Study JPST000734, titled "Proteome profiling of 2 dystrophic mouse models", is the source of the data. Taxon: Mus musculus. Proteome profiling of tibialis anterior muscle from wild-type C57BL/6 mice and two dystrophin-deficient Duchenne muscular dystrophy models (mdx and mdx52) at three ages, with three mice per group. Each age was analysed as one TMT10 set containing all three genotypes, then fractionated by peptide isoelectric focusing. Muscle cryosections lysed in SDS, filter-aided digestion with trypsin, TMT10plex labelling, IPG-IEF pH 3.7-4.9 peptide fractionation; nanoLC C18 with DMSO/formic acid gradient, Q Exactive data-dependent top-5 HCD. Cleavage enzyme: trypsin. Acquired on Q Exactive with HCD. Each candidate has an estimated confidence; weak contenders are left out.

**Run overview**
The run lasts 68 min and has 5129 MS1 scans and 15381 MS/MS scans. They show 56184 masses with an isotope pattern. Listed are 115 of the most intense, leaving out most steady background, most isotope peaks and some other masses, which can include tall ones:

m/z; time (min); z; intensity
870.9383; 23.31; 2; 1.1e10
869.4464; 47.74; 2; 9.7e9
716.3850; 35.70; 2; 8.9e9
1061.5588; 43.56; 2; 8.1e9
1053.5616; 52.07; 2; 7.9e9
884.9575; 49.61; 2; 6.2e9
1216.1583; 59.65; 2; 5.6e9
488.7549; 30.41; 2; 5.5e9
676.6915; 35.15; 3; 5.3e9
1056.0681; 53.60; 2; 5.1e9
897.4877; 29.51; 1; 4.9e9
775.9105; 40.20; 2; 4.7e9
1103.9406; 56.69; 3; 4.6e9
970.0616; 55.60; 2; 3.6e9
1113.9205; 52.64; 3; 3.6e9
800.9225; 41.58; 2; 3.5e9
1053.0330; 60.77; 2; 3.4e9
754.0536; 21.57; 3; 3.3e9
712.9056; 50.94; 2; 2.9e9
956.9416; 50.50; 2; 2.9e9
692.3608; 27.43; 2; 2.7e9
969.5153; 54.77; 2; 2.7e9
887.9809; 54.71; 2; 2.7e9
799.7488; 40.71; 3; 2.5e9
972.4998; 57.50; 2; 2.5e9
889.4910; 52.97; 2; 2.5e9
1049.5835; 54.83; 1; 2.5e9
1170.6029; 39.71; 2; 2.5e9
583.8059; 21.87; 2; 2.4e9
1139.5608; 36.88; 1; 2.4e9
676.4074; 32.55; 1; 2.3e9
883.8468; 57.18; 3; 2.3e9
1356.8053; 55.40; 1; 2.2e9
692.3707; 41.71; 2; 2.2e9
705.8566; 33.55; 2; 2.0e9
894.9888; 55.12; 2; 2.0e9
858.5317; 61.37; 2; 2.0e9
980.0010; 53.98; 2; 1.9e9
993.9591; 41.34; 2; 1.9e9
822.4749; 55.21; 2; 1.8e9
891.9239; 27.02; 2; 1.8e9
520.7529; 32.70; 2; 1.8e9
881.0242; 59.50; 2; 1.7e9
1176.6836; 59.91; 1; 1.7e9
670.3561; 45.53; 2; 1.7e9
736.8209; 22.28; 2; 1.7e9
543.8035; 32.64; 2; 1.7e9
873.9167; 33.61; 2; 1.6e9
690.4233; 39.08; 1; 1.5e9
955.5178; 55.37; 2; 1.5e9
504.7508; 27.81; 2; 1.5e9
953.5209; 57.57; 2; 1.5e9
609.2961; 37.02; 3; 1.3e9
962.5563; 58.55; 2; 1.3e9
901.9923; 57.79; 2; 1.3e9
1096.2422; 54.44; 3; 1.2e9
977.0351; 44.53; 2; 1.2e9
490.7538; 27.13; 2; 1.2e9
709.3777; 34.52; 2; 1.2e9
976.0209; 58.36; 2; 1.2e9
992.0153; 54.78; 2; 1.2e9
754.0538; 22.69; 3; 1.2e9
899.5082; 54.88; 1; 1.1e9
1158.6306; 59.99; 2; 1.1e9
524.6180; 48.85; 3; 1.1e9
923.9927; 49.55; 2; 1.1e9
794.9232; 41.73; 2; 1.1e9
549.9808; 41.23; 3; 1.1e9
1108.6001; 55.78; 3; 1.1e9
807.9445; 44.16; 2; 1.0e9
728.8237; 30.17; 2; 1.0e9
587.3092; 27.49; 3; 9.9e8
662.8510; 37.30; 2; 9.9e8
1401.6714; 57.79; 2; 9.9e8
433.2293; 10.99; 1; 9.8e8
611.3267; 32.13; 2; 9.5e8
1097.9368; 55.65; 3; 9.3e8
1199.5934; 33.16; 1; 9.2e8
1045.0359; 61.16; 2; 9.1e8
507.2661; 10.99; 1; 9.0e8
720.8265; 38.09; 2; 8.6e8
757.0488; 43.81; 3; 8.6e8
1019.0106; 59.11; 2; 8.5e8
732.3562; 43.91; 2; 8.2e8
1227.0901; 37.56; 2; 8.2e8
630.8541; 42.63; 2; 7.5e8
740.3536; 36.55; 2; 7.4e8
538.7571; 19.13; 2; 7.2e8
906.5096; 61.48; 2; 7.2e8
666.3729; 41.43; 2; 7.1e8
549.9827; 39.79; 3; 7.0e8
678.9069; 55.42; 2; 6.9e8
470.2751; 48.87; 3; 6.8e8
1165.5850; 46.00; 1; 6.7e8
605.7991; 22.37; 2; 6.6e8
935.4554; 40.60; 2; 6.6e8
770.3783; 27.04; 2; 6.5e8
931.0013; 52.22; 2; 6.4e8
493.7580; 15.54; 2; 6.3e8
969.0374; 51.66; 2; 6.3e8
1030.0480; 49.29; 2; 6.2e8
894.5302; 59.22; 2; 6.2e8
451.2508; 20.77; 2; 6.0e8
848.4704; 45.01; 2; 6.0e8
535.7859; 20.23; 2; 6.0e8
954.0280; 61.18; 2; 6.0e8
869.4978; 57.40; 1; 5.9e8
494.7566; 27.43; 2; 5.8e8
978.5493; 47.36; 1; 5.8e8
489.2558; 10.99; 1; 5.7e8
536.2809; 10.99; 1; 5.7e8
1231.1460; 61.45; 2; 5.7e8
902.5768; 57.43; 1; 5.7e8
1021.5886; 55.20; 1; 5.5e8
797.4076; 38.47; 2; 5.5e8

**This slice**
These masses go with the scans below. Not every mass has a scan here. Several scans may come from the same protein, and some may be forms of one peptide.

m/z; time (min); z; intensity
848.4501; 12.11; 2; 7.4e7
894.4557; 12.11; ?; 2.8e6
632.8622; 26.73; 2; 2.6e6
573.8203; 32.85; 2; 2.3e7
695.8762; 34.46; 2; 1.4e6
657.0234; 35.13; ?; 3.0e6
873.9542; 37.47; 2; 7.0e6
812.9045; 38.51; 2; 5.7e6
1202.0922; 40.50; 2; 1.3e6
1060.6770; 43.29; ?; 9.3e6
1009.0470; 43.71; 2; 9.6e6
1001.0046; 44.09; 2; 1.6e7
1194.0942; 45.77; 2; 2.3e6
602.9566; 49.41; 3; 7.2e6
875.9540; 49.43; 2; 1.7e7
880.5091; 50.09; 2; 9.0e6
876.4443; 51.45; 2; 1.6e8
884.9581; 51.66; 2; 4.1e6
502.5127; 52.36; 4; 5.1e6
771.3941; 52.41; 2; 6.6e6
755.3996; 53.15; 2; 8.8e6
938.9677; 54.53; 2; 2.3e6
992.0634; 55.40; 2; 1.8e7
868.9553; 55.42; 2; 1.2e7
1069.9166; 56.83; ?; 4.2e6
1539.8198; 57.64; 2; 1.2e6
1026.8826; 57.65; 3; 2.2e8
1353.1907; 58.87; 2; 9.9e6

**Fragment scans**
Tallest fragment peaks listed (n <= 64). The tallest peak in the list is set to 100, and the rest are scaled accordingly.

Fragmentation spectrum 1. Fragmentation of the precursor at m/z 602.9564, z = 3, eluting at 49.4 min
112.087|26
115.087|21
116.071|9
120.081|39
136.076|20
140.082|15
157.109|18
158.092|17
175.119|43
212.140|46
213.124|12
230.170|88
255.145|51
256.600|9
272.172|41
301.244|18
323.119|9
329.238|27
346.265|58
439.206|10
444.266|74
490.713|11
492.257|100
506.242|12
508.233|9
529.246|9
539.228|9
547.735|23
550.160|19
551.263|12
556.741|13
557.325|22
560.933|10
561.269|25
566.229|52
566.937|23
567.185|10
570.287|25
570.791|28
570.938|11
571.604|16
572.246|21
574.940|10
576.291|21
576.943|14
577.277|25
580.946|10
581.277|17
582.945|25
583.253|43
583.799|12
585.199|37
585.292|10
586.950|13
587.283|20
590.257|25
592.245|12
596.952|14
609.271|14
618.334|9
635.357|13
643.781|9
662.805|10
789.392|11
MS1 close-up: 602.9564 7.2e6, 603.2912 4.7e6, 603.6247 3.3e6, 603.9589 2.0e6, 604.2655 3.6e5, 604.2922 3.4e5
Explained peaks: immonium R-NH3 = 112.087, immonium F = 120.081, immonium Y = 136.076, y1-H2O = 157.109, y1-NH3 = 158.092, y1 = 175.119, whole tag = 230.170, y2-NH3 = 255.145, y2 = 272.172, a1 = 301.244, y5++ = 323.119, b1 = 329.238, b2 = 444.266, y4 = 492.257, y9-H2O++ = 529.246, prec-H2O+++ = 596.952, b4 = 618.334, b6 = 789.392
Putative IDs:
* [TMT6plex]-VDSSNGFLIDGYPR, carrying a calcium ion in place of two protons (+37.947 Da) at an undetermined site | 90%
Source protein: Adenylate kinase isoenzyme 1 (Ak1, Q9R0Y5)

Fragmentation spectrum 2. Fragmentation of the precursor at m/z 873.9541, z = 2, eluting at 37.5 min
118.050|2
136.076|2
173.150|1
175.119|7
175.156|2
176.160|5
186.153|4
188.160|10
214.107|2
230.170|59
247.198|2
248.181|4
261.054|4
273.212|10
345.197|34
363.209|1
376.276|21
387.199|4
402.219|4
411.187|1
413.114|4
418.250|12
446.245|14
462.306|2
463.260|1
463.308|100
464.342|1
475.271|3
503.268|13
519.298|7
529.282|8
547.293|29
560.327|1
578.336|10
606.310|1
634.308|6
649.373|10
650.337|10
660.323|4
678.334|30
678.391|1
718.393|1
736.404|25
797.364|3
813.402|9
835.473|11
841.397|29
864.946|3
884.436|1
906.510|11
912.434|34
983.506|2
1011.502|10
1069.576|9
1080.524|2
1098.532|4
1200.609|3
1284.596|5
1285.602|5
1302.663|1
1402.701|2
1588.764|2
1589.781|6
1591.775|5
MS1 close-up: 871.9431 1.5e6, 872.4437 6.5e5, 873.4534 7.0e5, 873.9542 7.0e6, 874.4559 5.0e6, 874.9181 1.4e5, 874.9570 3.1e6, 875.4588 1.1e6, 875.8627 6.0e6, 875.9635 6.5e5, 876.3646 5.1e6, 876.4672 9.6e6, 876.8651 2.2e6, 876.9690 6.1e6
Explained peaks: immonium Y = 136.076, whole tag = 230.170, b1 = 345.197, y1 = 376.276, a2 = 418.250, b2 = 446.245, y2 = 463.308, a3 = 519.298, b3-H2O = 529.282, b3 = 547.293, y3-H2O = 560.327, y3 = 578.336, y4 = 649.373, a4 = 650.337, b4-H2O = 660.323, b4 = 678.334, y5-H2O = 718.393, y5 = 736.404, a5 = 813.402, y6 = 835.473, b5 = 841.397, prec-H2O++ = 864.946, a6 = 884.436, y7 = 906.510, b6 = 912.434, a7 = 983.506, b7 = 1011.502, y8 = 1069.576, b8-H2O = 1080.524, b8 = 1098.532, y9 = 1200.609, b10 = 1284.596, b10 isotope = 1285.602, y11 = 1402.701
Putative IDs:
* [TMT6plex]-DTTMYAVSADSK[TMT6plex] | 99%
Source protein: Mitochondrial-processing peptidase subunit alpha (Pmpca, Q9DC61)

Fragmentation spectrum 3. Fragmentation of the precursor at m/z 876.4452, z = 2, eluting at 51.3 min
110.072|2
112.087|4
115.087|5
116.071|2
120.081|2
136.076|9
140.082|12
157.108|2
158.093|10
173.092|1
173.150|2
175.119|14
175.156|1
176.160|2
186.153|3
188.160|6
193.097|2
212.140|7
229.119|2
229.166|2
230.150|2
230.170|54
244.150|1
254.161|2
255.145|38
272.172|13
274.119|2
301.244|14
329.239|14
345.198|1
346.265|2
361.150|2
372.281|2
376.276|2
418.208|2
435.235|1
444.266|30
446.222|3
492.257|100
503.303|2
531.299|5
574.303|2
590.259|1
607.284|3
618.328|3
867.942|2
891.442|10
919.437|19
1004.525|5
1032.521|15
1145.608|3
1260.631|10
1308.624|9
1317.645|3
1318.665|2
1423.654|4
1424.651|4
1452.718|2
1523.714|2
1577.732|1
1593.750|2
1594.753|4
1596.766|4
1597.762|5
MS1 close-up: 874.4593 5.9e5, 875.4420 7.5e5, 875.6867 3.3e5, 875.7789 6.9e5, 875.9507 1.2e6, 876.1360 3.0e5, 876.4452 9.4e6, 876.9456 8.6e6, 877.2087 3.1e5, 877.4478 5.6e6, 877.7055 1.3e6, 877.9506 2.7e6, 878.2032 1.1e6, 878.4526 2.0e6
Compared with scan 1, this peptide measures about 54.97 Da lighter. Shared peaks include scan 1's b1, b2, b4, y1, y2 and y4.
Explained peaks: immonium R-NH3 = 112.087, immonium F = 120.081, immonium Y = 136.076, y1-H2O = 157.108, y1-NH3 = 158.093, y1 = 175.119, ID internal = 229.119, whole tag = 230.170, y2-H2O = 254.161, y2-NH3 = 255.145, y2 = 272.172, a1 = 301.244, b1 = 329.239, y3-NH3 = 418.208, y3 = 435.235, b2 = 444.266, y4 = 492.257, a3 = 503.303, b3 = 531.299, y5-NH3 = 590.259, y5 = 607.284, b4 = 618.328, a7 = 891.442, b7 = 919.437, a8 = 1004.525, b8 = 1032.521, b9 = 1145.608, b10 = 1260.631, y12 = 1308.624, b11 = 1317.645, y13 = 1423.654, y13 isotope = 1424.651
Putative IDs:
* [TMT6plex]-VDSSN[Ammonia-loss]GFLIDGYPR | 70%
Source protein: Adenylate kinase isoenzyme 1 (Ak1, Q9R0Y5), if the peptide is right

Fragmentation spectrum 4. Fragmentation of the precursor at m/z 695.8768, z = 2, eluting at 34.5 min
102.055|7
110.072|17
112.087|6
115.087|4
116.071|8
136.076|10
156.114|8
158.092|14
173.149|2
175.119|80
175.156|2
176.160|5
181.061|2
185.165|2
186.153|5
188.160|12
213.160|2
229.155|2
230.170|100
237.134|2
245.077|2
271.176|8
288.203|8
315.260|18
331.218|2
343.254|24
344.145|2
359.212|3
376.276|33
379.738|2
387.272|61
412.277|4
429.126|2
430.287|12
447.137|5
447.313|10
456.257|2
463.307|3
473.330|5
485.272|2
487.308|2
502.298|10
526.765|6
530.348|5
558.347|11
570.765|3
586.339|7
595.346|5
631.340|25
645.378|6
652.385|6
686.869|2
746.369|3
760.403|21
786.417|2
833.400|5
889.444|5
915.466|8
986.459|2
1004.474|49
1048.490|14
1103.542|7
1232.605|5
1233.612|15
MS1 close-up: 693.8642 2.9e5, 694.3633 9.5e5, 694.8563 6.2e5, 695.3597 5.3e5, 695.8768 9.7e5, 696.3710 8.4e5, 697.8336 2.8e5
Explained peaks: immonium E = 102.055, immonium R-NH3 = 112.087, y1-NH3 = 158.092, y1 = 175.119, VI-CO internal = 185.165, VI internal = 213.160, whole tag = 230.170, DE internal = 245.077, y2-NH3 = 271.176, y2 = 288.203, a1 = 315.260, b1 = 343.254, EDV internal = 344.145, y3 = 387.272, b2-H2O = 412.277, b2 = 430.287, SDED internal = 447.137, y4-NH3 = 485.272, y4 = 502.298, a3 = 530.348, b3 = 558.347, y5 = 631.340, b4 = 645.378, prec-H2O++ = 686.869, y6 = 746.369, b5 = 760.403, y7 = 833.400, b6 = 889.444, b7-H2O = 986.459, b7 = 1004.474, y9 = 1048.490, b8 = 1103.542
Putative IDs:
* [TMT6plex]-LSQSDEDVIR | 90%
Source protein: WD repeat-containing protein 26 (Wdr26, Q8C6G8)

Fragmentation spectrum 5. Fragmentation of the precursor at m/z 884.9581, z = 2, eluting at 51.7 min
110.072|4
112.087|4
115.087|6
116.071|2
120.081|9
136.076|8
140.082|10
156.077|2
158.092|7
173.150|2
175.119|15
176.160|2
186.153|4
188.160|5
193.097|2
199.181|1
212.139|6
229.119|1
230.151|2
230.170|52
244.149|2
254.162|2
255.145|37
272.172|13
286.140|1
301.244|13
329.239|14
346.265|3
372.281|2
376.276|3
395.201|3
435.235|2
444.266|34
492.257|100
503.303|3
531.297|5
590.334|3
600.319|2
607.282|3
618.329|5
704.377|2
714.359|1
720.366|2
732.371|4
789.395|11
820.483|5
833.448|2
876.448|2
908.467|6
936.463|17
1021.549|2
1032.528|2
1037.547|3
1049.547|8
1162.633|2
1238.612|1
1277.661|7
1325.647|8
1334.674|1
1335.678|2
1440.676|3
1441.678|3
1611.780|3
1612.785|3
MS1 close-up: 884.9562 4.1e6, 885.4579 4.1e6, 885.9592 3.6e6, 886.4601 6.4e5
Relative to scan 1, the neutral mass is about 37.95 Da lighter. The peaks in common include that scan's b1, b2, b4, b6, y1, y2 and y4.
Explained peaks: immonium R-NH3 = 112.087, immonium F = 120.081, immonium Y = 136.076, y1-NH3 = 158.092, y1 = 175.119, ID internal = 229.119, whole tag = 230.170, y2-H2O = 254.162, y2-NH3 = 255.145, y2 = 272.172, IDG internal = 286.140, a1 = 301.244, b1 = 329.239, y3 = 435.235, b2 = 444.266, y4 = 492.257, a3 = 503.303, b3 = 531.297, a4 = 590.334, b4-H2O = 600.319, y5 = 607.282, b4 = 618.329, a5 = 704.377, b5-H2O = 714.359, y6 = 720.366, b5 = 732.371, b6 = 789.395, y7 = 833.448, prec-NH3++ = 876.448, a7 = 908.467, b7 = 936.463, a8 = 1021.549, b8-NH3 = 1032.528, y9 = 1037.547, b8 = 1049.547, b9 = 1162.633, y11 = 1238.612, b10 = 1277.661, y12 = 1325.647, b11 = 1334.674, b11 isotope = 1335.678, y13 = 1440.676, y13 isotope = 1441.678
Putative IDs:
* [TMT6plex]-VDSSNGFLIDGYPR | 99%
Source protein: Adenylate kinase isoenzyme 1 (Ak1, Q9R0Y5)

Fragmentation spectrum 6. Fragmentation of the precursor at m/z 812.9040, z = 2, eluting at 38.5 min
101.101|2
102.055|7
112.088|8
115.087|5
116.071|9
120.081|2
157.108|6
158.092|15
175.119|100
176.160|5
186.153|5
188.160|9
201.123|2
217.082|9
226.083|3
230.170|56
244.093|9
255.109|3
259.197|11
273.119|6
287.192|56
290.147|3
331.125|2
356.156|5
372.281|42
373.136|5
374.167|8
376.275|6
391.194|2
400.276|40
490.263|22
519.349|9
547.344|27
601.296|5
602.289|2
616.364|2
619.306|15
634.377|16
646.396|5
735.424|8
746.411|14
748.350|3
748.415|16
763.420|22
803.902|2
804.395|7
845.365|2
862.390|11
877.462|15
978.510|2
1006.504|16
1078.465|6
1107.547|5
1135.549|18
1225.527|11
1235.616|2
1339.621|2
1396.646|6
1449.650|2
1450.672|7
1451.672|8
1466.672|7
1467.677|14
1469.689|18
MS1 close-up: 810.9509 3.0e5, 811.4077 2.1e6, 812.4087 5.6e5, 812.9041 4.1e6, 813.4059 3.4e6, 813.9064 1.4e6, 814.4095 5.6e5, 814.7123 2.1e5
Explained peaks: immonium E = 102.055, immonium R-NH3 = 112.088, immonium F = 120.081, y1-H2O = 157.108, y1-NH3 = 158.092, y1 = 175.119, VT internal = 201.123, SE internal = 217.082, EN-H2O internal = 226.083, whole tag = 230.170, EN internal = 244.093, a1 = 259.197, y2-NH3 = 273.119, b1 = 287.192, y2 = 290.147, SEN internal = 331.125, a2 = 372.281, ENE internal = 373.136, y3-NH3 = 374.167, y3 = 391.194, b2 = 400.276, y4 = 490.263, a3 = 519.349, b3 = 547.344, y5-H2O = 601.296, b4-H2O = 616.364, y5 = 619.306, b4 = 634.377, a5 = 735.424, y6 = 748.350, b5 = 763.420, prec-H2O++ = 803.902, prec-NH3++ = 804.395, y7-NH3 = 845.365, y7 = 862.390, b6 = 877.462, a7 = 978.510, b7 = 1006.504, y9 = 1078.465, a8 = 1107.547, b8 = 1135.549, y10 = 1225.527
Putative IDs:
* [TMT6plex]-GIFSENEEVTDR | 99%
Source protein: Sarcoplasmic/endoplasmic reticulum calcium ATPase 1 (Atp2a1, Q8R429)

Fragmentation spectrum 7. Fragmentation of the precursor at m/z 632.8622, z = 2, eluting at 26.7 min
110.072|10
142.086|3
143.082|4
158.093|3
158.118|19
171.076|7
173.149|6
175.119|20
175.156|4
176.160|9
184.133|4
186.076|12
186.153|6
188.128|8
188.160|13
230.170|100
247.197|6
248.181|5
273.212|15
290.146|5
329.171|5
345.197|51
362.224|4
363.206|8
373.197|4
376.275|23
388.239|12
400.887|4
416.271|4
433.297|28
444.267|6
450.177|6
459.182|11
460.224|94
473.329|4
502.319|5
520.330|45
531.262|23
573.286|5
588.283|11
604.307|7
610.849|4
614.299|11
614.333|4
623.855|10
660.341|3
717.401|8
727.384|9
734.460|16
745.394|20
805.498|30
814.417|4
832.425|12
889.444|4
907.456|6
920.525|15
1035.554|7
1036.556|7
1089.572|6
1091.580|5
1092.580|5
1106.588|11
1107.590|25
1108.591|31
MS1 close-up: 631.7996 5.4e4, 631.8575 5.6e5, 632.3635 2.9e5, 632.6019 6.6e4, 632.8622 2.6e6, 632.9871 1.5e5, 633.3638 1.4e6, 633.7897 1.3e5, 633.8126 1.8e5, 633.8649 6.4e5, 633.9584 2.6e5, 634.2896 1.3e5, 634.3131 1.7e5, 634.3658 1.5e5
Explained peaks: whole tag = 230.170, b1 = 345.197, y1 = 376.275, y2-NH3 = 416.271, y2 = 433.297, b2 = 460.224, y3-H2O = 502.319, y3 = 520.330, b3 = 531.262, b4-H2O = 614.299, prec-H2O++ = 623.855, a5 = 717.401, b5-H2O = 727.384, y5 = 734.460, b5 = 745.394, y6 = 805.498, b6-H2O = 814.417, b6 = 832.425, b7 = 889.444, y7 = 920.525
Putative IDs:
* [TMT6plex]-DDATLSGK[TMT6plex] | 99%
Source protein: 28 kDa heat- and acid-stable phosphoprotein (Pdap1, Q3UHX2)

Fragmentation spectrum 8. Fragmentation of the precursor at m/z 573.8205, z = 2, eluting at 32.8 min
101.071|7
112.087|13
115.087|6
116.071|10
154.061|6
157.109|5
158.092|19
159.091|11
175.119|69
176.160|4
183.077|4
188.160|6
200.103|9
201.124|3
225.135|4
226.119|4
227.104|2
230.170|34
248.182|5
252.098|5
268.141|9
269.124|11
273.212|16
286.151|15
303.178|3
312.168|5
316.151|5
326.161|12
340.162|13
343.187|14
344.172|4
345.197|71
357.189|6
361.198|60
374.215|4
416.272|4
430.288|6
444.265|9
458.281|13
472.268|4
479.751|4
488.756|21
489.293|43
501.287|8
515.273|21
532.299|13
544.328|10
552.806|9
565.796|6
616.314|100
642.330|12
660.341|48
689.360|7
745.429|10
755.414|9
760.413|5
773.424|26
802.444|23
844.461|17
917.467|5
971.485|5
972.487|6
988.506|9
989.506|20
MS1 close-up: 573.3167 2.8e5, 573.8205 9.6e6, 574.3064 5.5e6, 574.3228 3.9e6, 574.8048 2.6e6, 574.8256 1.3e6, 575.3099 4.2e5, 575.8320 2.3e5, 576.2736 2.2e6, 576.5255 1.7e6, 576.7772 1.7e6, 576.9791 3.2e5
Explained peaks: immonium Q = 101.071, immonium R-NH3 = 112.087, y1-H2O = 157.109, y1-NH3 = 158.092, y1 = 175.119, whole tag = 230.170, y2-NH3 = 286.151, y2 = 303.178, IDS internal = 316.151, b1 = 345.197, y3-NH3 = 357.189, y3 = 374.215, a2 = 430.288, b2 = 458.281, b4-H2O = 642.330, b4 = 660.341, y6 = 689.360, a5 = 745.429, b5-H2O = 755.414, b5 = 773.424, y7 = 802.444, b6 = 844.461
Putative IDs:
* [TMT6plex]-DIDSLAQR | 99%
Source protein: Protein ERGIC-53 (Lman1, Q9D0F3)

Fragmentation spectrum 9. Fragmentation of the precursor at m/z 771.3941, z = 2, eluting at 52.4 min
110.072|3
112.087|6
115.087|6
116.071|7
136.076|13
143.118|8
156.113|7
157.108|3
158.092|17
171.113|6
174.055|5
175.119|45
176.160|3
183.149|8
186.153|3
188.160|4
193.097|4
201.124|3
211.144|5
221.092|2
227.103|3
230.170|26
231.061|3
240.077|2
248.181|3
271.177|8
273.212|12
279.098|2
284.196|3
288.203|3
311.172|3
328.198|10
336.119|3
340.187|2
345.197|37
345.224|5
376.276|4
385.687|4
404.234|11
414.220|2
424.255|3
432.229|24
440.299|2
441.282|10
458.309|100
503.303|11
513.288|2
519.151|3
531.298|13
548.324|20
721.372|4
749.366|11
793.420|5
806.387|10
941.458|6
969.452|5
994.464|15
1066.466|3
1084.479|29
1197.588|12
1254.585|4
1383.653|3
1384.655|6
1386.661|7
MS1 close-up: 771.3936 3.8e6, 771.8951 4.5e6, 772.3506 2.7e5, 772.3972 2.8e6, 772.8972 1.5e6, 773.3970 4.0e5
Explained peaks: immonium R-NH3 = 112.087, immonium Y = 136.076, LG-CO internal = 143.118, y1-H2O = 157.108, y1-NH3 = 158.092, LG internal = 171.113, y1 = 175.119, GY-CO internal = 193.097, GY internal = 221.092, whole tag = 230.170, y2-NH3 = 271.177, YD internal = 279.098, LGL internal = 284.196, y2 = 288.203, y3-NH3 = 328.198, GYD internal = 336.119, b1 = 345.197, y3 = 345.224, a2 = 404.234, b2-H2O = 414.220, b2 = 432.229, y4-H2O = 440.299, y4-NH3 = 441.282, y4 = 458.309, a3 = 503.303, b3-H2O = 513.288, b3 = 531.298, a4 = 721.372, b4 = 749.366, y7 = 793.420, b5 = 806.387, a6 = 941.458, b6 = 969.452, y8-NH3 = 994.464, b7-H2O = 1066.466, b7 = 1084.479, y10 = 1197.588, b9 = 1254.585
Putative IDs:
* [TMT6plex]-DSVW[Dioxidation]GYDLGLR | 90%
Source protein: Myogenesis-regulating glycosidase (Myorg, Q69ZQ1)

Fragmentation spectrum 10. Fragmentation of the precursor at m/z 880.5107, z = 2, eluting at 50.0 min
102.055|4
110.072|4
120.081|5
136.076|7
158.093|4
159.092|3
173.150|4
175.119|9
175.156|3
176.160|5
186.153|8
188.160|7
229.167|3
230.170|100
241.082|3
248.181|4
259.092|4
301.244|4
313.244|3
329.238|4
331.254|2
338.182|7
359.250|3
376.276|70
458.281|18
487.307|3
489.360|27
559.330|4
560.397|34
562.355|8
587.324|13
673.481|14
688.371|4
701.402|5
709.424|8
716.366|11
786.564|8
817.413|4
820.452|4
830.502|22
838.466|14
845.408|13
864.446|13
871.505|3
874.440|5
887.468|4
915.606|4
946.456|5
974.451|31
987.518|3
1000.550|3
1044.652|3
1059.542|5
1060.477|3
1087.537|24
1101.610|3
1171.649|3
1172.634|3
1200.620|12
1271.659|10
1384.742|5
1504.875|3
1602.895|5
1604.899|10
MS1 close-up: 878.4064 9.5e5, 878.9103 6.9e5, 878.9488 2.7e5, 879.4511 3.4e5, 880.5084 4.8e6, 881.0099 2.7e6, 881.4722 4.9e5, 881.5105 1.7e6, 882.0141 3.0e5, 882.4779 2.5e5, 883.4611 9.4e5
Explained peaks: immonium E = 102.055, whole tag = 230.170, EE-H2O internal = 241.082, EE internal = 259.092, y1-NH3 = 359.250, y1 = 376.276, b1 = 458.281, y2 = 489.360, a2 = 559.330, y3 = 560.397, b2 = 587.324, y4 = 673.481, a3 = 688.371, b3 = 716.366, y5 = 786.564, a4 = 817.413, b4 = 845.408, prec-H2O++ = 871.505, y6 = 915.606, a5 = 946.456, b5 = 974.451, y7 = 1044.652, a6 = 1059.542, b6 = 1087.537, b7 = 1200.620, b8 = 1271.659, b9 = 1384.742
Putative IDs:
* [TMT6plex]-K[Succinyl]EEEELIALK[TMT6plex] | 90%
Source protein: Troponin T, fast skeletal muscle (Tnnt3, Q9QZ47) (or a close relative)

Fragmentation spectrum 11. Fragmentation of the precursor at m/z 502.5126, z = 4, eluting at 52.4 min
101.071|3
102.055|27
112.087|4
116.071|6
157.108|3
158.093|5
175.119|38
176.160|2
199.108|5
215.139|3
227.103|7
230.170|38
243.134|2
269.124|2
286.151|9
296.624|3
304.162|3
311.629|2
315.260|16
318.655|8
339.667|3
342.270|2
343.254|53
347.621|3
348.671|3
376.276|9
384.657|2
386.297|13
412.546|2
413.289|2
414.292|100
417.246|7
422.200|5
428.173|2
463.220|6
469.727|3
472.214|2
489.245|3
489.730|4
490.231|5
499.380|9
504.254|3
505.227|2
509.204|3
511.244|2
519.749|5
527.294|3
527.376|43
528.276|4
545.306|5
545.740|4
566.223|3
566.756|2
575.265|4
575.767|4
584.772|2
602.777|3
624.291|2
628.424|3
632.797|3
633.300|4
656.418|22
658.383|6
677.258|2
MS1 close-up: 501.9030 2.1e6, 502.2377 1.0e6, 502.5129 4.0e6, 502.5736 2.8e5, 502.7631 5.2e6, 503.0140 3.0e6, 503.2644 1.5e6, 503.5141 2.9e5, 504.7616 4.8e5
Explained peaks: immonium Q = 101.071, immonium E = 102.055, immonium R-NH3 = 112.087, y1-H2O = 157.108, y1-NH3 = 158.093, y1 = 175.119, PE-CO internal = 199.108, LE-CO internal = 215.139, PE internal = 227.103, whole tag = 230.170, LE internal = 243.134, y2-H2O = 286.151, y2 = 304.162, a1 = 315.260, b1 = 343.254, a2 = 386.297, b2 = 414.292, y3 = 417.246, a3 = 499.380, y8++ = 519.749, y4-H2O = 527.294, b3 = 527.376, y4-NH3 = 528.276, y4 = 545.306, y9-H2O++ = 575.265, y9-H2O++ isotope = 575.767, a4 = 628.424, y10++ = 632.797, y10++ isotope = 633.300, b4 = 656.418, y5 = 658.383
Putative IDs:
* [TMT6plex]-LALESPEVQDLQLER and a calcium ion in place of two protons (+37.947 Da), position not fixed by the fragments | 90%
Source protein: Vacuolar protein sorting-associated protein 37C (Vps37c, Q8R105)

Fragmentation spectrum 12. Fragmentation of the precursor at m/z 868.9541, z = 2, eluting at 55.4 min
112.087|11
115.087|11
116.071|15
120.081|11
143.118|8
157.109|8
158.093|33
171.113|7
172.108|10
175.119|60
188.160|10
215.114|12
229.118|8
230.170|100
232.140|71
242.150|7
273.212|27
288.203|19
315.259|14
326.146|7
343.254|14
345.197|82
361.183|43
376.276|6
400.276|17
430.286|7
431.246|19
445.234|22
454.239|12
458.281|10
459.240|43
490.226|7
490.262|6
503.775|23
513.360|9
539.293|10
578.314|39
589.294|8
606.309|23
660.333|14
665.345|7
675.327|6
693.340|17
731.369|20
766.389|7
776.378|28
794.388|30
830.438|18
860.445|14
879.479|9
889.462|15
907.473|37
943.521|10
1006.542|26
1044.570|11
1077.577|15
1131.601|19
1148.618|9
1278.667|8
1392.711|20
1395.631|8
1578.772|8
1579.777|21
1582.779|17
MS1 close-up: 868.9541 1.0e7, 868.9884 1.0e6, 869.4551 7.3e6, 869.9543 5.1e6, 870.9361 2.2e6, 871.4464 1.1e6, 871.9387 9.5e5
Explained peaks: immonium R-NH3 = 112.087, immonium F = 120.081, VA-CO internal = 143.118, y1-H2O = 157.109, y1-NH3 = 158.093, VA internal = 171.113, y1 = 175.119, y2-NH3 = 215.114, VE internal = 229.118, whole tag = 230.170, y2 = 232.140, VAA internal = 242.150, b1 = 345.197, y3 = 361.183, a2 = 431.246, b2 = 459.240, y4 = 490.226, a3 = 578.314, y5 = 589.294, b3 = 606.309, y6 = 660.333, a4 = 665.345, b4-H2O = 675.327, b4 = 693.340, y7 = 731.369, a5 = 766.389, b5-H2O = 776.378, b5 = 794.388, y8 = 830.438, prec-NH3++ = 860.445, a6 = 879.479, b6-H2O = 889.462, b6 = 907.473, y9 = 943.521, b7 = 1006.542, y10 = 1044.570, b8 = 1077.577, y11 = 1131.601, b9 = 1148.618, y12 = 1278.667, y13 = 1392.711
Putative IDs:
* [TMT6plex]-DNFSTIVAAVEEGR | 99%
Source protein: Sarcoplasmic/endoplasmic reticulum calcium ATPase 1 (Atp2a1, Q8R429) (or a close relative)

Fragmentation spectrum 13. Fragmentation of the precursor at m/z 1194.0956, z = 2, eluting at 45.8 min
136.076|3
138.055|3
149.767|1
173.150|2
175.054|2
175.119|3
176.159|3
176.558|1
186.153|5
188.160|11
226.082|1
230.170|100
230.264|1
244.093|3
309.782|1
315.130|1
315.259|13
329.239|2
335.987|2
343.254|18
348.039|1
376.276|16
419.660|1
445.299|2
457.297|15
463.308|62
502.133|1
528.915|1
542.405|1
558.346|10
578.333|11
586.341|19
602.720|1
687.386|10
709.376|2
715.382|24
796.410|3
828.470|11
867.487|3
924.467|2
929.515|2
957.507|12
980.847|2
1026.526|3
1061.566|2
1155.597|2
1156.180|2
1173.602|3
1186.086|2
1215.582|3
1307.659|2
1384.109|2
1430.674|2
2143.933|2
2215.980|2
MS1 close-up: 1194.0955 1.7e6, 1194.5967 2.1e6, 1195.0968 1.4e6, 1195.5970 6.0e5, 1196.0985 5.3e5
Explained peaks: immonium Y = 136.076, NE-H2O internal = 226.082, whole tag = 230.170, NE internal = 244.093, a1 = 315.259, b1 = 343.254, y1 = 376.276, y2-H2O = 445.299, b2 = 457.297, y2 = 463.308, a3 = 558.346, y3 = 578.333, b3 = 586.341, a4 = 687.386, y4 = 709.376, b4 = 715.382, y5 = 796.410, b5 = 828.470, y6 = 924.467, a6 = 929.515, b6 = 957.507, b7-H2O = 1026.526, y8 = 1215.582, y10 = 1430.674
Putative IDs:
* [TMT6plex]-INEELESQYQQSMDSK[TMT6plex] | 99%
Source protein: Small acidic protein (Smap, Q9R0P4)

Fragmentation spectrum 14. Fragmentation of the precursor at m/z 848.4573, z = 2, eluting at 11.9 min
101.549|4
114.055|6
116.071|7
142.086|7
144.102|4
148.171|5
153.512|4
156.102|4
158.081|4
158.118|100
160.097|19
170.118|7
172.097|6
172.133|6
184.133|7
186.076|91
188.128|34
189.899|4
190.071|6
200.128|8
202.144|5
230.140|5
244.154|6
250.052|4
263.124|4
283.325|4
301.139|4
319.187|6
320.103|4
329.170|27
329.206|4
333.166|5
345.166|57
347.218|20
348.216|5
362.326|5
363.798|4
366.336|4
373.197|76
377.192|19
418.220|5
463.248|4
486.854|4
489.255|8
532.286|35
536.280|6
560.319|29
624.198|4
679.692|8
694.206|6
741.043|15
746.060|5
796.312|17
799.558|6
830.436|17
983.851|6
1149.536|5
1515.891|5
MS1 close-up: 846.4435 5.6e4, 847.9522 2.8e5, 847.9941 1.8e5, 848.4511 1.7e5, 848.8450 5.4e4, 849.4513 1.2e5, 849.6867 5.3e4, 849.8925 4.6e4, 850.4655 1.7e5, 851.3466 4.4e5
Explained peaks: no ion series assigned
Putative IDs: unassigned

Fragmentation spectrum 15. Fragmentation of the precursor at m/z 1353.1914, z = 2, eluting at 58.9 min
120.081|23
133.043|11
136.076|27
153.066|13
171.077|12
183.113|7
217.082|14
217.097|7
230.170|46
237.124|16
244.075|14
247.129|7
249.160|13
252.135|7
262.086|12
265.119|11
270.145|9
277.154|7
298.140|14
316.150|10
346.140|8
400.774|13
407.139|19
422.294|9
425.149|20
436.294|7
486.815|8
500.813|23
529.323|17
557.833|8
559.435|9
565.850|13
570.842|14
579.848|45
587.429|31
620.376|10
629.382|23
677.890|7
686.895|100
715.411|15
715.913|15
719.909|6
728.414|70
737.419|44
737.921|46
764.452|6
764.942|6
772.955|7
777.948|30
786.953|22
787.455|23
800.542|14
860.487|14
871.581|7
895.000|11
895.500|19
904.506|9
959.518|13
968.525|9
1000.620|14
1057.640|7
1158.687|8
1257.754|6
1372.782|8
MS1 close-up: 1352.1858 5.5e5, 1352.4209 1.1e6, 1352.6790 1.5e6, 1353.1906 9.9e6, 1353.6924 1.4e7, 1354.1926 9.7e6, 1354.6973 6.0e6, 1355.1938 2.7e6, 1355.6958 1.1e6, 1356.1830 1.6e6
Explained peaks: immonium F = 120.081, immonium C(cam) = 133.043, immonium Y = 136.076, whole tag = 230.170, y2 = 247.129, TVD-H2O internal = 298.140, TVD internal = 316.150, C[Carbamidomethyl]TY-H2O internal = 407.139, C[Carbamidomethyl]TY internal = 425.149, a1 = 559.435, b1 = 587.429, b10-H2O++ = 728.414, b10++ = 737.419, b10++ isotope = 737.921, b11-H2O++ = 777.948, b11++ = 786.953, b11++ isotope = 787.455, b3 = 800.542, b12++ = 860.487, b4 = 871.581, b13-H2O++ = 895.000, b13-H2O++ isotope = 895.500, b14-H2O++ = 959.518, b14++ = 968.525, b5 = 1000.620, b6 = 1057.640, b7 = 1158.687, b8 = 1257.754, b9 = 1372.782
Putative IDs:
* [TMT6plex]-K[TMT6plex]VNAEGTVDTVFSEVC[Carbamidomethyl]TYLD | 99%
Source protein: Adenylate kinase isoenzyme 1 (Ak1, Q9R0Y5)

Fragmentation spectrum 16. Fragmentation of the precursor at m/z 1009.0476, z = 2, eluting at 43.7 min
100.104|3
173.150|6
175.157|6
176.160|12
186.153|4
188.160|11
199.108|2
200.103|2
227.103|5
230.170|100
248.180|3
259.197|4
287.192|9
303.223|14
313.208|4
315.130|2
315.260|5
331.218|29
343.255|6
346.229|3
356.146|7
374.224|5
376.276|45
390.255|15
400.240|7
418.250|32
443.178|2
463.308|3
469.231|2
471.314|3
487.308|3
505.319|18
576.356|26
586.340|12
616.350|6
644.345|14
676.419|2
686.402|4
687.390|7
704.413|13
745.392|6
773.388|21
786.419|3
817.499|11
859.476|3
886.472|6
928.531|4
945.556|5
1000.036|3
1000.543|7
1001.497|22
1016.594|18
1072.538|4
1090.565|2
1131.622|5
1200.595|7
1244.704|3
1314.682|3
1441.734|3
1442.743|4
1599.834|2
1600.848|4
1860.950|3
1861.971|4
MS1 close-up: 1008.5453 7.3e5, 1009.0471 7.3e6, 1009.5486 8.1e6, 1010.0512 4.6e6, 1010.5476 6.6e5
Explained peaks: PE-CO internal = 199.108, AQ internal = 200.103, PE internal = 227.103, whole tag = 230.170, a1 = 303.223, DAQ internal = 315.130, b1 = 331.218, PEE internal = 356.146, y1 = 376.276, a2 = 390.255, b2-H2O = 400.240, b2 = 418.250, SPEE internal = 443.178, PEEI internal = 469.231, a3 = 487.308, y2 = 505.319, y3 = 576.356, a4 = 616.350, b4 = 644.345, y4-H2O = 686.402, y4 = 704.413, a5 = 745.392, b5 = 773.388, y5 = 817.499, b6 = 886.472, y6-NH3 = 928.531, y6 = 945.556, prec-H2O++ = 1000.036, b7 = 1001.497, y7 = 1016.594, b8 = 1072.538, y8 = 1131.622, b9 = 1200.595, y9 = 1244.704, b11 = 1441.734, b11 isotope = 1442.743, y12 = 1599.834, y12 isotope = 1600.848
Putative IDs:
* [TMT6plex]-TSPEEIDAQLQAEK[TMT6plex] | 99%
Source protein: 28 kDa heat- and acid-stable phosphoprotein (Pdap1, Q3UHX2)

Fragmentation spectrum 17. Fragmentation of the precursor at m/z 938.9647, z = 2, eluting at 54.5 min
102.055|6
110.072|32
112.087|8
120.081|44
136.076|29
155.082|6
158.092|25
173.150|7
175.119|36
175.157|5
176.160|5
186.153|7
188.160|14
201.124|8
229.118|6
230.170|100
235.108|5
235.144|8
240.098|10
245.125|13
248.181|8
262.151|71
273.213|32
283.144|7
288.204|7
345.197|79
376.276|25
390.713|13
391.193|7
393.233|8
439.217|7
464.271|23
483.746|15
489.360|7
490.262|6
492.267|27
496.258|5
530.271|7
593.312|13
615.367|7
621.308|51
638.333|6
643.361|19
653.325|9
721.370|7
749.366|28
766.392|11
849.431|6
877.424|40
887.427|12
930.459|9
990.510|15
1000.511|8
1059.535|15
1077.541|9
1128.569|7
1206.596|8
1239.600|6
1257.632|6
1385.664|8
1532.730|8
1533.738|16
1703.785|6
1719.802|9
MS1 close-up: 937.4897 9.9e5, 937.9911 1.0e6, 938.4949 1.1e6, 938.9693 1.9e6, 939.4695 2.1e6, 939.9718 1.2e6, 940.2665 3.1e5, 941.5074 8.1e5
Explained peaks: immonium E = 102.055, immonium R-NH3 = 112.087, immonium F = 120.081, immonium Y = 136.076, y1-NH3 = 158.092, y1 = 175.119, LS internal = 201.124, VE internal = 229.118, whole tag = 230.170, SF internal = 235.108, y2-NH3 = 245.125, y2 = 262.151, b1 = 345.197, y3 = 391.193, a2 = 464.271, y4 = 490.262, b2 = 492.267, a3 = 593.312, b3 = 621.308, y5 = 653.325, a4 = 721.370, b4 = 749.366, a5 = 849.431, b5 = 877.424, y7 = 887.427, prec-NH3++ = 930.459, b6 = 990.510, y8 = 1000.511, b7-H2O = 1059.535, b7 = 1077.541, y9 = 1128.569, b8-H2O = 1206.596, y10-NH3 = 1239.600, y11 = 1385.664, y12 = 1532.730
Putative IDs:
* [TMT6plex]-DFEQQLSFYVESR | 99%
Source protein: VPS35 endosomal protein-sorting factor-like (Vps35l, Q8BWQ6)

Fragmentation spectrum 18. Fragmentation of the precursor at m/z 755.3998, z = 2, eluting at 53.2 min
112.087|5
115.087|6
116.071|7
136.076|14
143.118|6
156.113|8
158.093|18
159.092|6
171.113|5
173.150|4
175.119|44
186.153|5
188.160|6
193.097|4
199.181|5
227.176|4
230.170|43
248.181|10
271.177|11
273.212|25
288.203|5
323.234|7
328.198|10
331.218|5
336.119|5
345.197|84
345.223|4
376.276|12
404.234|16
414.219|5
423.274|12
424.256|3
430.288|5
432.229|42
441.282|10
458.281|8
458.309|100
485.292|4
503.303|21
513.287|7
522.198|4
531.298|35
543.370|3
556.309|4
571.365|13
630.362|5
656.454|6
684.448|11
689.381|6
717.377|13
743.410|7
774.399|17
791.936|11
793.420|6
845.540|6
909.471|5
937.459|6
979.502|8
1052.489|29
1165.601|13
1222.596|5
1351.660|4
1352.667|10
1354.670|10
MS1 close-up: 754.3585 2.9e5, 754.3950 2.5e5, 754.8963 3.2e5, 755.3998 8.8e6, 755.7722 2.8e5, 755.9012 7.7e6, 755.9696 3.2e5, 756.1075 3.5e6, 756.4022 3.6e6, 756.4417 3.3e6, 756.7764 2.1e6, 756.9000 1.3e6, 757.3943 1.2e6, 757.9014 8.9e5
Relative to scan 9, this peptide measures about 31.99 Da lighter. Shared peaks include that scan's b1, b2, b3, y1, y2, y3, y4 and y7. Shifted by that mass: scan 9's b4 to 717.377, b5 to 774.399, b6 to 937.459, b7 to 1052.489, b9 to 1222.596.
Explained peaks: immonium R-NH3 = 112.087, immonium Y = 136.076, LG-CO internal = 143.118, y1-NH3 = 158.093, immonium W = 159.092, LG internal = 171.113, y1 = 175.119, whole tag = 230.170, y2-NH3 = 271.177, y2 = 288.203, y3-NH3 = 328.198, GYD internal = 336.119, b1 = 345.197, y3 = 345.223, a2 = 404.234, b2-H2O = 414.219, b2 = 432.229, y4-NH3 = 441.282, y4 = 458.309, a3 = 503.303, b3-H2O = 513.287, WGYD internal = 522.198, b3 = 531.298, y5-NH3 = 556.309, a4 = 689.381, b4 = 717.377, b5 = 774.399, y7 = 793.420, a6 = 909.471, b6 = 937.459, y8 = 979.502, b7 = 1052.489, y10 = 1165.601, b9 = 1222.596
Putative IDs:
* [TMT6plex]-DSVWGYDLGLR | 99%
Source protein: Myogenesis-regulating glycosidase (Myorg, Q69ZQ1)

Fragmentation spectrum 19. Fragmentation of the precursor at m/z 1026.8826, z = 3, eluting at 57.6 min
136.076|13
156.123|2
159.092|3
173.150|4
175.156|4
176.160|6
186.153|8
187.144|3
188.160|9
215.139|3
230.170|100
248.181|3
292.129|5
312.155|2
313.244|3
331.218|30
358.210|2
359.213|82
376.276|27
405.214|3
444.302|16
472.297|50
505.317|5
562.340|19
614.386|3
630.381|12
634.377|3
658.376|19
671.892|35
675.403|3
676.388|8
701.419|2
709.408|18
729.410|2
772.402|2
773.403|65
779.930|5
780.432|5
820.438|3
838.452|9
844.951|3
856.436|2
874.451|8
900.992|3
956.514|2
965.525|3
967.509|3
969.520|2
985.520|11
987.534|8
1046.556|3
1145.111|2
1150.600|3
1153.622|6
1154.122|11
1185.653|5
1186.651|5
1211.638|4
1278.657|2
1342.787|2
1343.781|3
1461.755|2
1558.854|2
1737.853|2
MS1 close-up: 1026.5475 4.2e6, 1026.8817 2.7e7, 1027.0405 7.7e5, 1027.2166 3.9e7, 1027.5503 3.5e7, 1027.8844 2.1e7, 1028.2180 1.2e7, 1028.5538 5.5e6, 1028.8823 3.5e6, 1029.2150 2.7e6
Explained peaks: immonium Y = 136.076, immonium W = 159.092, TL-CO internal = 187.144, TL internal = 215.139, whole tag = 230.170, YQ internal = 292.129, a1 = 331.218, b1 = 359.213, y1 = 376.276, LYQ internal = 405.214, a2 = 444.302, b2 = 472.297, y2 = 505.317, y3 = 562.340, a3 = 630.381, K[TMT6plex]FE internal = 634.377, b3 = 658.376, y7++ = 671.892, y4 = 709.408, y8++ = 729.410, b4 = 773.403, y9++ = 779.930, y9++ isotope = 780.432, y5-H2O = 820.438, y5 = 838.452, b5-H2O = 856.436, b5 = 874.451, y11++ = 900.992, y12-NH3++ = 956.514, y6-H2O = 967.509, b6-H2O = 969.520, y6 = 985.520, b6 = 987.534, y13++ = 1046.556, y15-NH3++ = 1145.111, b7 = 1150.600, y15++ = 1153.622, y15++ isotope = 1154.122, b8 = 1278.657, y7 = 1342.787, y7 isotope = 1343.781, y9 = 1558.854
Putative IDs:
* [TMT6plex]-ELWDTLYQLETDK[TMT6plex]FEFGEK[TMT6plex] | 99%
Source protein: Troponin T, fast skeletal muscle (Tnnt3, Q9QZ47)

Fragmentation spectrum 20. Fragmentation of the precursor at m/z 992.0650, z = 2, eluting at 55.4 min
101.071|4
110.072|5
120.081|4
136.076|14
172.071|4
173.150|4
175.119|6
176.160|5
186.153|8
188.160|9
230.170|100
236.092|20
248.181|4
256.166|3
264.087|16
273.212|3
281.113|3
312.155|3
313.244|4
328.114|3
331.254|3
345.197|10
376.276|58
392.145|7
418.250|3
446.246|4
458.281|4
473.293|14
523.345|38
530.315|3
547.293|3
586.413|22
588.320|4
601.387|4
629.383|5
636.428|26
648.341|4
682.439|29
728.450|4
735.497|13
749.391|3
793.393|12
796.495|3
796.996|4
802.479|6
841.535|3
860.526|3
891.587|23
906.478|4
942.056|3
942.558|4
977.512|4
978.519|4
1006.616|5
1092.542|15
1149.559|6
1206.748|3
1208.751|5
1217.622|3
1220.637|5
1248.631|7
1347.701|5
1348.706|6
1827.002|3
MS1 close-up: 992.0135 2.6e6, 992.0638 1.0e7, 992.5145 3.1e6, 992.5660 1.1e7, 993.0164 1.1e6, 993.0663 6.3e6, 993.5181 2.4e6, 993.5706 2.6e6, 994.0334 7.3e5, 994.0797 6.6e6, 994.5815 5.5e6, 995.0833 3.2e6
Explained peaks: immonium Q = 101.071, immonium F = 120.081, immonium Y = 136.076, whole tag = 230.170, GVV internal = 256.166, y1 = 376.276, y2 = 523.345, y3 = 636.428, y4 = 735.497, y6 = 891.587, b5 = 977.512, b5 isotope = 978.519, y7 = 1006.616, b6 = 1092.542, b7 = 1149.559, a8 = 1220.637, b8 = 1248.631, b9 = 1347.701, b9 isotope = 1348.706
Putative IDs:
* [TMT6plex]-YQLDK[Succinyl]DGVVLFK[TMT6plex] | 90%
Source protein: Protein disulfide-isomerase (P4hb, P09103)

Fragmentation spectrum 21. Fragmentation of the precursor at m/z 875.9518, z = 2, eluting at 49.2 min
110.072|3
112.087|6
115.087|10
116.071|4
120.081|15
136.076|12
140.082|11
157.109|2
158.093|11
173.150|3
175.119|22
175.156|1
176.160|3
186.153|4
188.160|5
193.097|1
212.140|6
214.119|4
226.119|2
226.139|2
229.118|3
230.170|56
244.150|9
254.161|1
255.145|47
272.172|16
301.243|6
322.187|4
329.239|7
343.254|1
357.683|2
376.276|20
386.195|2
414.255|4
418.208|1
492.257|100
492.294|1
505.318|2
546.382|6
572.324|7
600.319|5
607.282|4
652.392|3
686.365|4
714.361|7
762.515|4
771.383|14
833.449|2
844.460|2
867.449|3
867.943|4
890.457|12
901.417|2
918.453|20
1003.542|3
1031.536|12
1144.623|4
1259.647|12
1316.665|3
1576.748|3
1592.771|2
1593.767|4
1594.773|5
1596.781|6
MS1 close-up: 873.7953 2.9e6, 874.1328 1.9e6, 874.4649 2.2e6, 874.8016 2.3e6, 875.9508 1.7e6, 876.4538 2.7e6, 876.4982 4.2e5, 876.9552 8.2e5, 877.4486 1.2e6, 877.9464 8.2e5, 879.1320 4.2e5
Against scan 5, the neutral mass is about 18.01 Da lighter. The peaks in common include that scan's b1, y1, y2, y4, y5 and y7. Shifted by that mass: scan 5's b4 to 600.319, b5 to 714.361, b6 to 771.383, b7 to 918.453, b8 to 1031.536.
Explained peaks: immonium R-NH3 = 112.087, immonium F = 120.081, immonium Y = 136.076, y1-H2O = 157.109, y1-NH3 = 158.093, y1 = 175.119, ID internal = 229.118, whole tag = 230.170, y2-H2O = 254.161, y2-NH3 = 255.145, y2 = 272.172, a1 = 301.243, b1 = 329.239, y3-NH3 = 418.208, y4 = 492.257, a4 = 572.324, b4 = 600.319, y5 = 607.282, a5 = 686.365, b5 = 714.361, b6 = 771.383, y7 = 833.449, a7 = 890.457, b7 = 918.453, a8 = 1003.542, b8 = 1031.536, b9 = 1144.623, b10 = 1259.647, b11 = 1316.665
Putative IDs:
* [TMT6plex]-VD[Dehydrated]SSNGFLIDGYPR | 55%
* [TMT6plex]-VDS[Dehydrated]SNGFLIDGYPR | 15%
* [TMT6plex]-VDSS[Dehydrated]NGFLIDGYPR | 15%
Source protein: Adenylate kinase isoenzyme 1 (Ak1, Q9R0Y5)

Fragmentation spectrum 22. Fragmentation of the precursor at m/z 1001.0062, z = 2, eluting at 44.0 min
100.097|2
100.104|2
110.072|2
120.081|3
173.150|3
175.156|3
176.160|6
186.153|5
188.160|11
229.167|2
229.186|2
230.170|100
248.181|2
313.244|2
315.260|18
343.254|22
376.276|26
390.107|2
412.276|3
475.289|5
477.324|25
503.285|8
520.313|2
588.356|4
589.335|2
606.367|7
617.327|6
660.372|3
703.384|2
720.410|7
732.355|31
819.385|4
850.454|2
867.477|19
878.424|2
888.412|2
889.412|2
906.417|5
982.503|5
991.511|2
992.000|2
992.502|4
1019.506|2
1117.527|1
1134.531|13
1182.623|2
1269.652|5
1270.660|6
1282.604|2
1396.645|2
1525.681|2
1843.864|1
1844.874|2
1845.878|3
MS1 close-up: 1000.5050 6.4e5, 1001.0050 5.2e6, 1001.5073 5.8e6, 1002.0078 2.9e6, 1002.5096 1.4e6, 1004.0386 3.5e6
Explained peaks: immonium F = 120.081, whole tag = 230.170, a1 = 315.260, b1 = 343.254, y1 = 376.276, C[Carbamidomethyl]ND internal = 390.107, a2 = 475.289, y2 = 477.324, b2 = 503.285, y3-H2O = 588.356, a3 = 589.335, y3 = 606.367, b3 = 617.327, y4-NH3 = 703.384, y4 = 720.410, b4 = 732.355, b5 = 819.385, y5-NH3 = 850.454, y5 = 867.477, a6 = 878.424, b6-H2O = 888.412, b6-H2O isotope = 889.412, b6 = 906.417, y6 = 982.503, a7 = 991.511, prec-H2O++ = 992.000, prec-H2O++ isotope = 992.502, b7 = 1019.506, b8 = 1134.531, y8 = 1182.623, y9 = 1269.652, y9 isotope = 1270.660
Putative IDs:
* [TMT6plex]-LC[Carbamidomethyl]NDSSLDFNETK[TMT6plex] | 99%
Source protein: Sarcoplasmic/endoplasmic reticulum calcium ATPase 1 (Atp2a1, Q8R429)

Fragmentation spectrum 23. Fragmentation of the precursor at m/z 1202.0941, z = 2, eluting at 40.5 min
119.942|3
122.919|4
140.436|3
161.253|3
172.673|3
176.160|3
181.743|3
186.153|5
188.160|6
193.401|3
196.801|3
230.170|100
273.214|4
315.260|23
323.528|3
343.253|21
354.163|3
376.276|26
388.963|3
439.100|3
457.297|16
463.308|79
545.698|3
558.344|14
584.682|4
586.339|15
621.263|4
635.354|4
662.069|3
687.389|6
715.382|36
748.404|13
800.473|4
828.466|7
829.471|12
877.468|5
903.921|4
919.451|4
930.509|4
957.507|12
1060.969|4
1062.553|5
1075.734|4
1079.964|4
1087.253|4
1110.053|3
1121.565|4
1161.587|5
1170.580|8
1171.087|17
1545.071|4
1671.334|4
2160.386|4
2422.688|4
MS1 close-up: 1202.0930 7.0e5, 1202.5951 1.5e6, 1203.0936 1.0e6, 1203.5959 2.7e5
Against scan 13, the neutral mass is about 16.00 Da heavier. Shared peaks include scan 13's b1, b2, b3, b4, b5, b6, y1 and y2.
Explained peaks: whole tag = 230.170, a1 = 315.260, b1 = 343.253, y1 = 376.276, b2 = 457.297, y2 = 463.308, a3 = 558.344, b3 = 586.339, a4 = 687.389, b4 = 715.382, y5-CH4SO = 748.404, a5 = 800.473, b5 = 828.466, b6 = 957.507
Putative IDs:
* [TMT6plex]-INEELESQYQQSM[Oxidation]DSK[TMT6plex] | 99%
Source protein: Small acidic protein (Smap, Q9R0P4)

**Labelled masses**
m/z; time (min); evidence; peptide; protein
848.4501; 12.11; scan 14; not assigned; -
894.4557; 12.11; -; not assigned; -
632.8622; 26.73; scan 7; [TMT6plex]-DDATLSGK[TMT6plex]; Pdap1
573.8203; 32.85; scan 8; [TMT6plex]-DIDSLAQR; Lman1
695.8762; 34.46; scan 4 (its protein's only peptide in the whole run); [TMT6plex]-LSQSDEDVIR; Wdr26 (rests on one peptide)
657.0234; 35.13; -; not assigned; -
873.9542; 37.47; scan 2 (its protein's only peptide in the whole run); [TMT6plex]-DTTMYAVSADSK[TMT6plex]; Pmpca (rests on one peptide)
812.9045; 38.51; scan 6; [TMT6plex]-GIFSENEEVTDR; Atp2a1
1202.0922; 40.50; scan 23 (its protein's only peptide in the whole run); [TMT6plex]-INEELESQYQQSM[Oxidation]DSK[TMT6plex]; Smap (rests on one peptide)
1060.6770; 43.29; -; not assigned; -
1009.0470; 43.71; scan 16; [TMT6plex]-TSPEEIDAQLQAEK[TMT6plex]; Pdap1
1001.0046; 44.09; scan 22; [TMT6plex]-LC[Carbamidomethyl]NDSSLDFNETK[TMT6plex]; Atp2a1
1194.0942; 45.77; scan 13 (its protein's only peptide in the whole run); [TMT6plex]-INEELESQYQQSMDSK[TMT6plex]; Smap (rests on one peptide)
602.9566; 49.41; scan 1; [TMT6plex]-VDSSNGFLIDGYPR, carrying a calcium ion in place of two protons (+37.947 Da) at an undetermined site; Ak1
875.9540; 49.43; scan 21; [TMT6plex]-VD[Dehydrated]SSNGFLIDGYPR (site uncertain); Ak1
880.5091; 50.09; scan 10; [TMT6plex]-K[Succinyl]EEEELIALK[TMT6plex]; Tnnt3 (or a close relative)
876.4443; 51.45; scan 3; [TMT6plex]-VDSSN[Ammonia-loss]GFLIDGYPR (uncertain); Ak1, if the peptide is right
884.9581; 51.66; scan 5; [TMT6plex]-VDSSNGFLIDGYPR; Ak1
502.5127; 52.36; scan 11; [TMT6plex]-LALESPEVQDLQLER with a calcium ion in place of two protons (+37.947 Da); the site is not settled; Vps37c
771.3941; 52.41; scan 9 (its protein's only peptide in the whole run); [TMT6plex]-DSVW[Dioxidation]GYDLGLR; Myorg (rests on one peptide)
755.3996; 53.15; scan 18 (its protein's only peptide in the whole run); [TMT6plex]-DSVWGYDLGLR; Myorg (rests on one peptide)
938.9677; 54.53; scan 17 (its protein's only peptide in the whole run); [TMT6plex]-DFEQQLSFYVESR; Vps35l (rests on one peptide)
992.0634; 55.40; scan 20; [TMT6plex]-YQLDK[Succinyl]DGVVLFK[TMT6plex]; P4hb
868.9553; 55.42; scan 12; [TMT6plex]-DNFSTIVAAVEEGR; Atp2a1 (or a close relative)
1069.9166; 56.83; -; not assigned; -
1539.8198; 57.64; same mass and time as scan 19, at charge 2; [TMT6plex]-ELWDTLYQLETDK[TMT6plex]FEFGEK[TMT6plex]; Tnnt3
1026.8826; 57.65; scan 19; [TMT6plex]-ELWDTLYQLETDK[TMT6plex]FEFGEK[TMT6plex]; Tnnt3
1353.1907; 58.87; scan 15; [TMT6plex]-K[TMT6plex]VNAEGTVDTVFSEVC[Carbamidomethyl]TYLD; Ak1

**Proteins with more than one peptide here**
- Scans 1, 5, 15 and 21: 2 peptides of Adenylate kinase isoenzyme 1 (Ak1, Q9R0Y5). These scans cover residues 84-97 and 172-191 of its 194 residues. Scan 3 may belong here too.
- Scans 6, 12 and 22: 3 peptides of Sarcoplasmic/endoplasmic reticulum calcium ATPase 1 (Atp2a1, Q8R429). These scans cover residues 419-431, 640-651 and 738-751 of its 994 residues. 1 of the peptides could also come from a close relative.
- Scans 7 and 16: 2 peptides of 28 kDa heat- and acid-stable phosphoprotein (Pdap1, Q3UHX2). These scans cover residues 18-31 and 165-172 of its 181 residues.
- Scans 10 and 19: 2 peptides of Troponin T, fast skeletal muscle (Tnnt3, Q9QZ47). These scans cover residues 98-107 and 216-234 of its 272 residues. 1 of the peptides could also come from a close relative.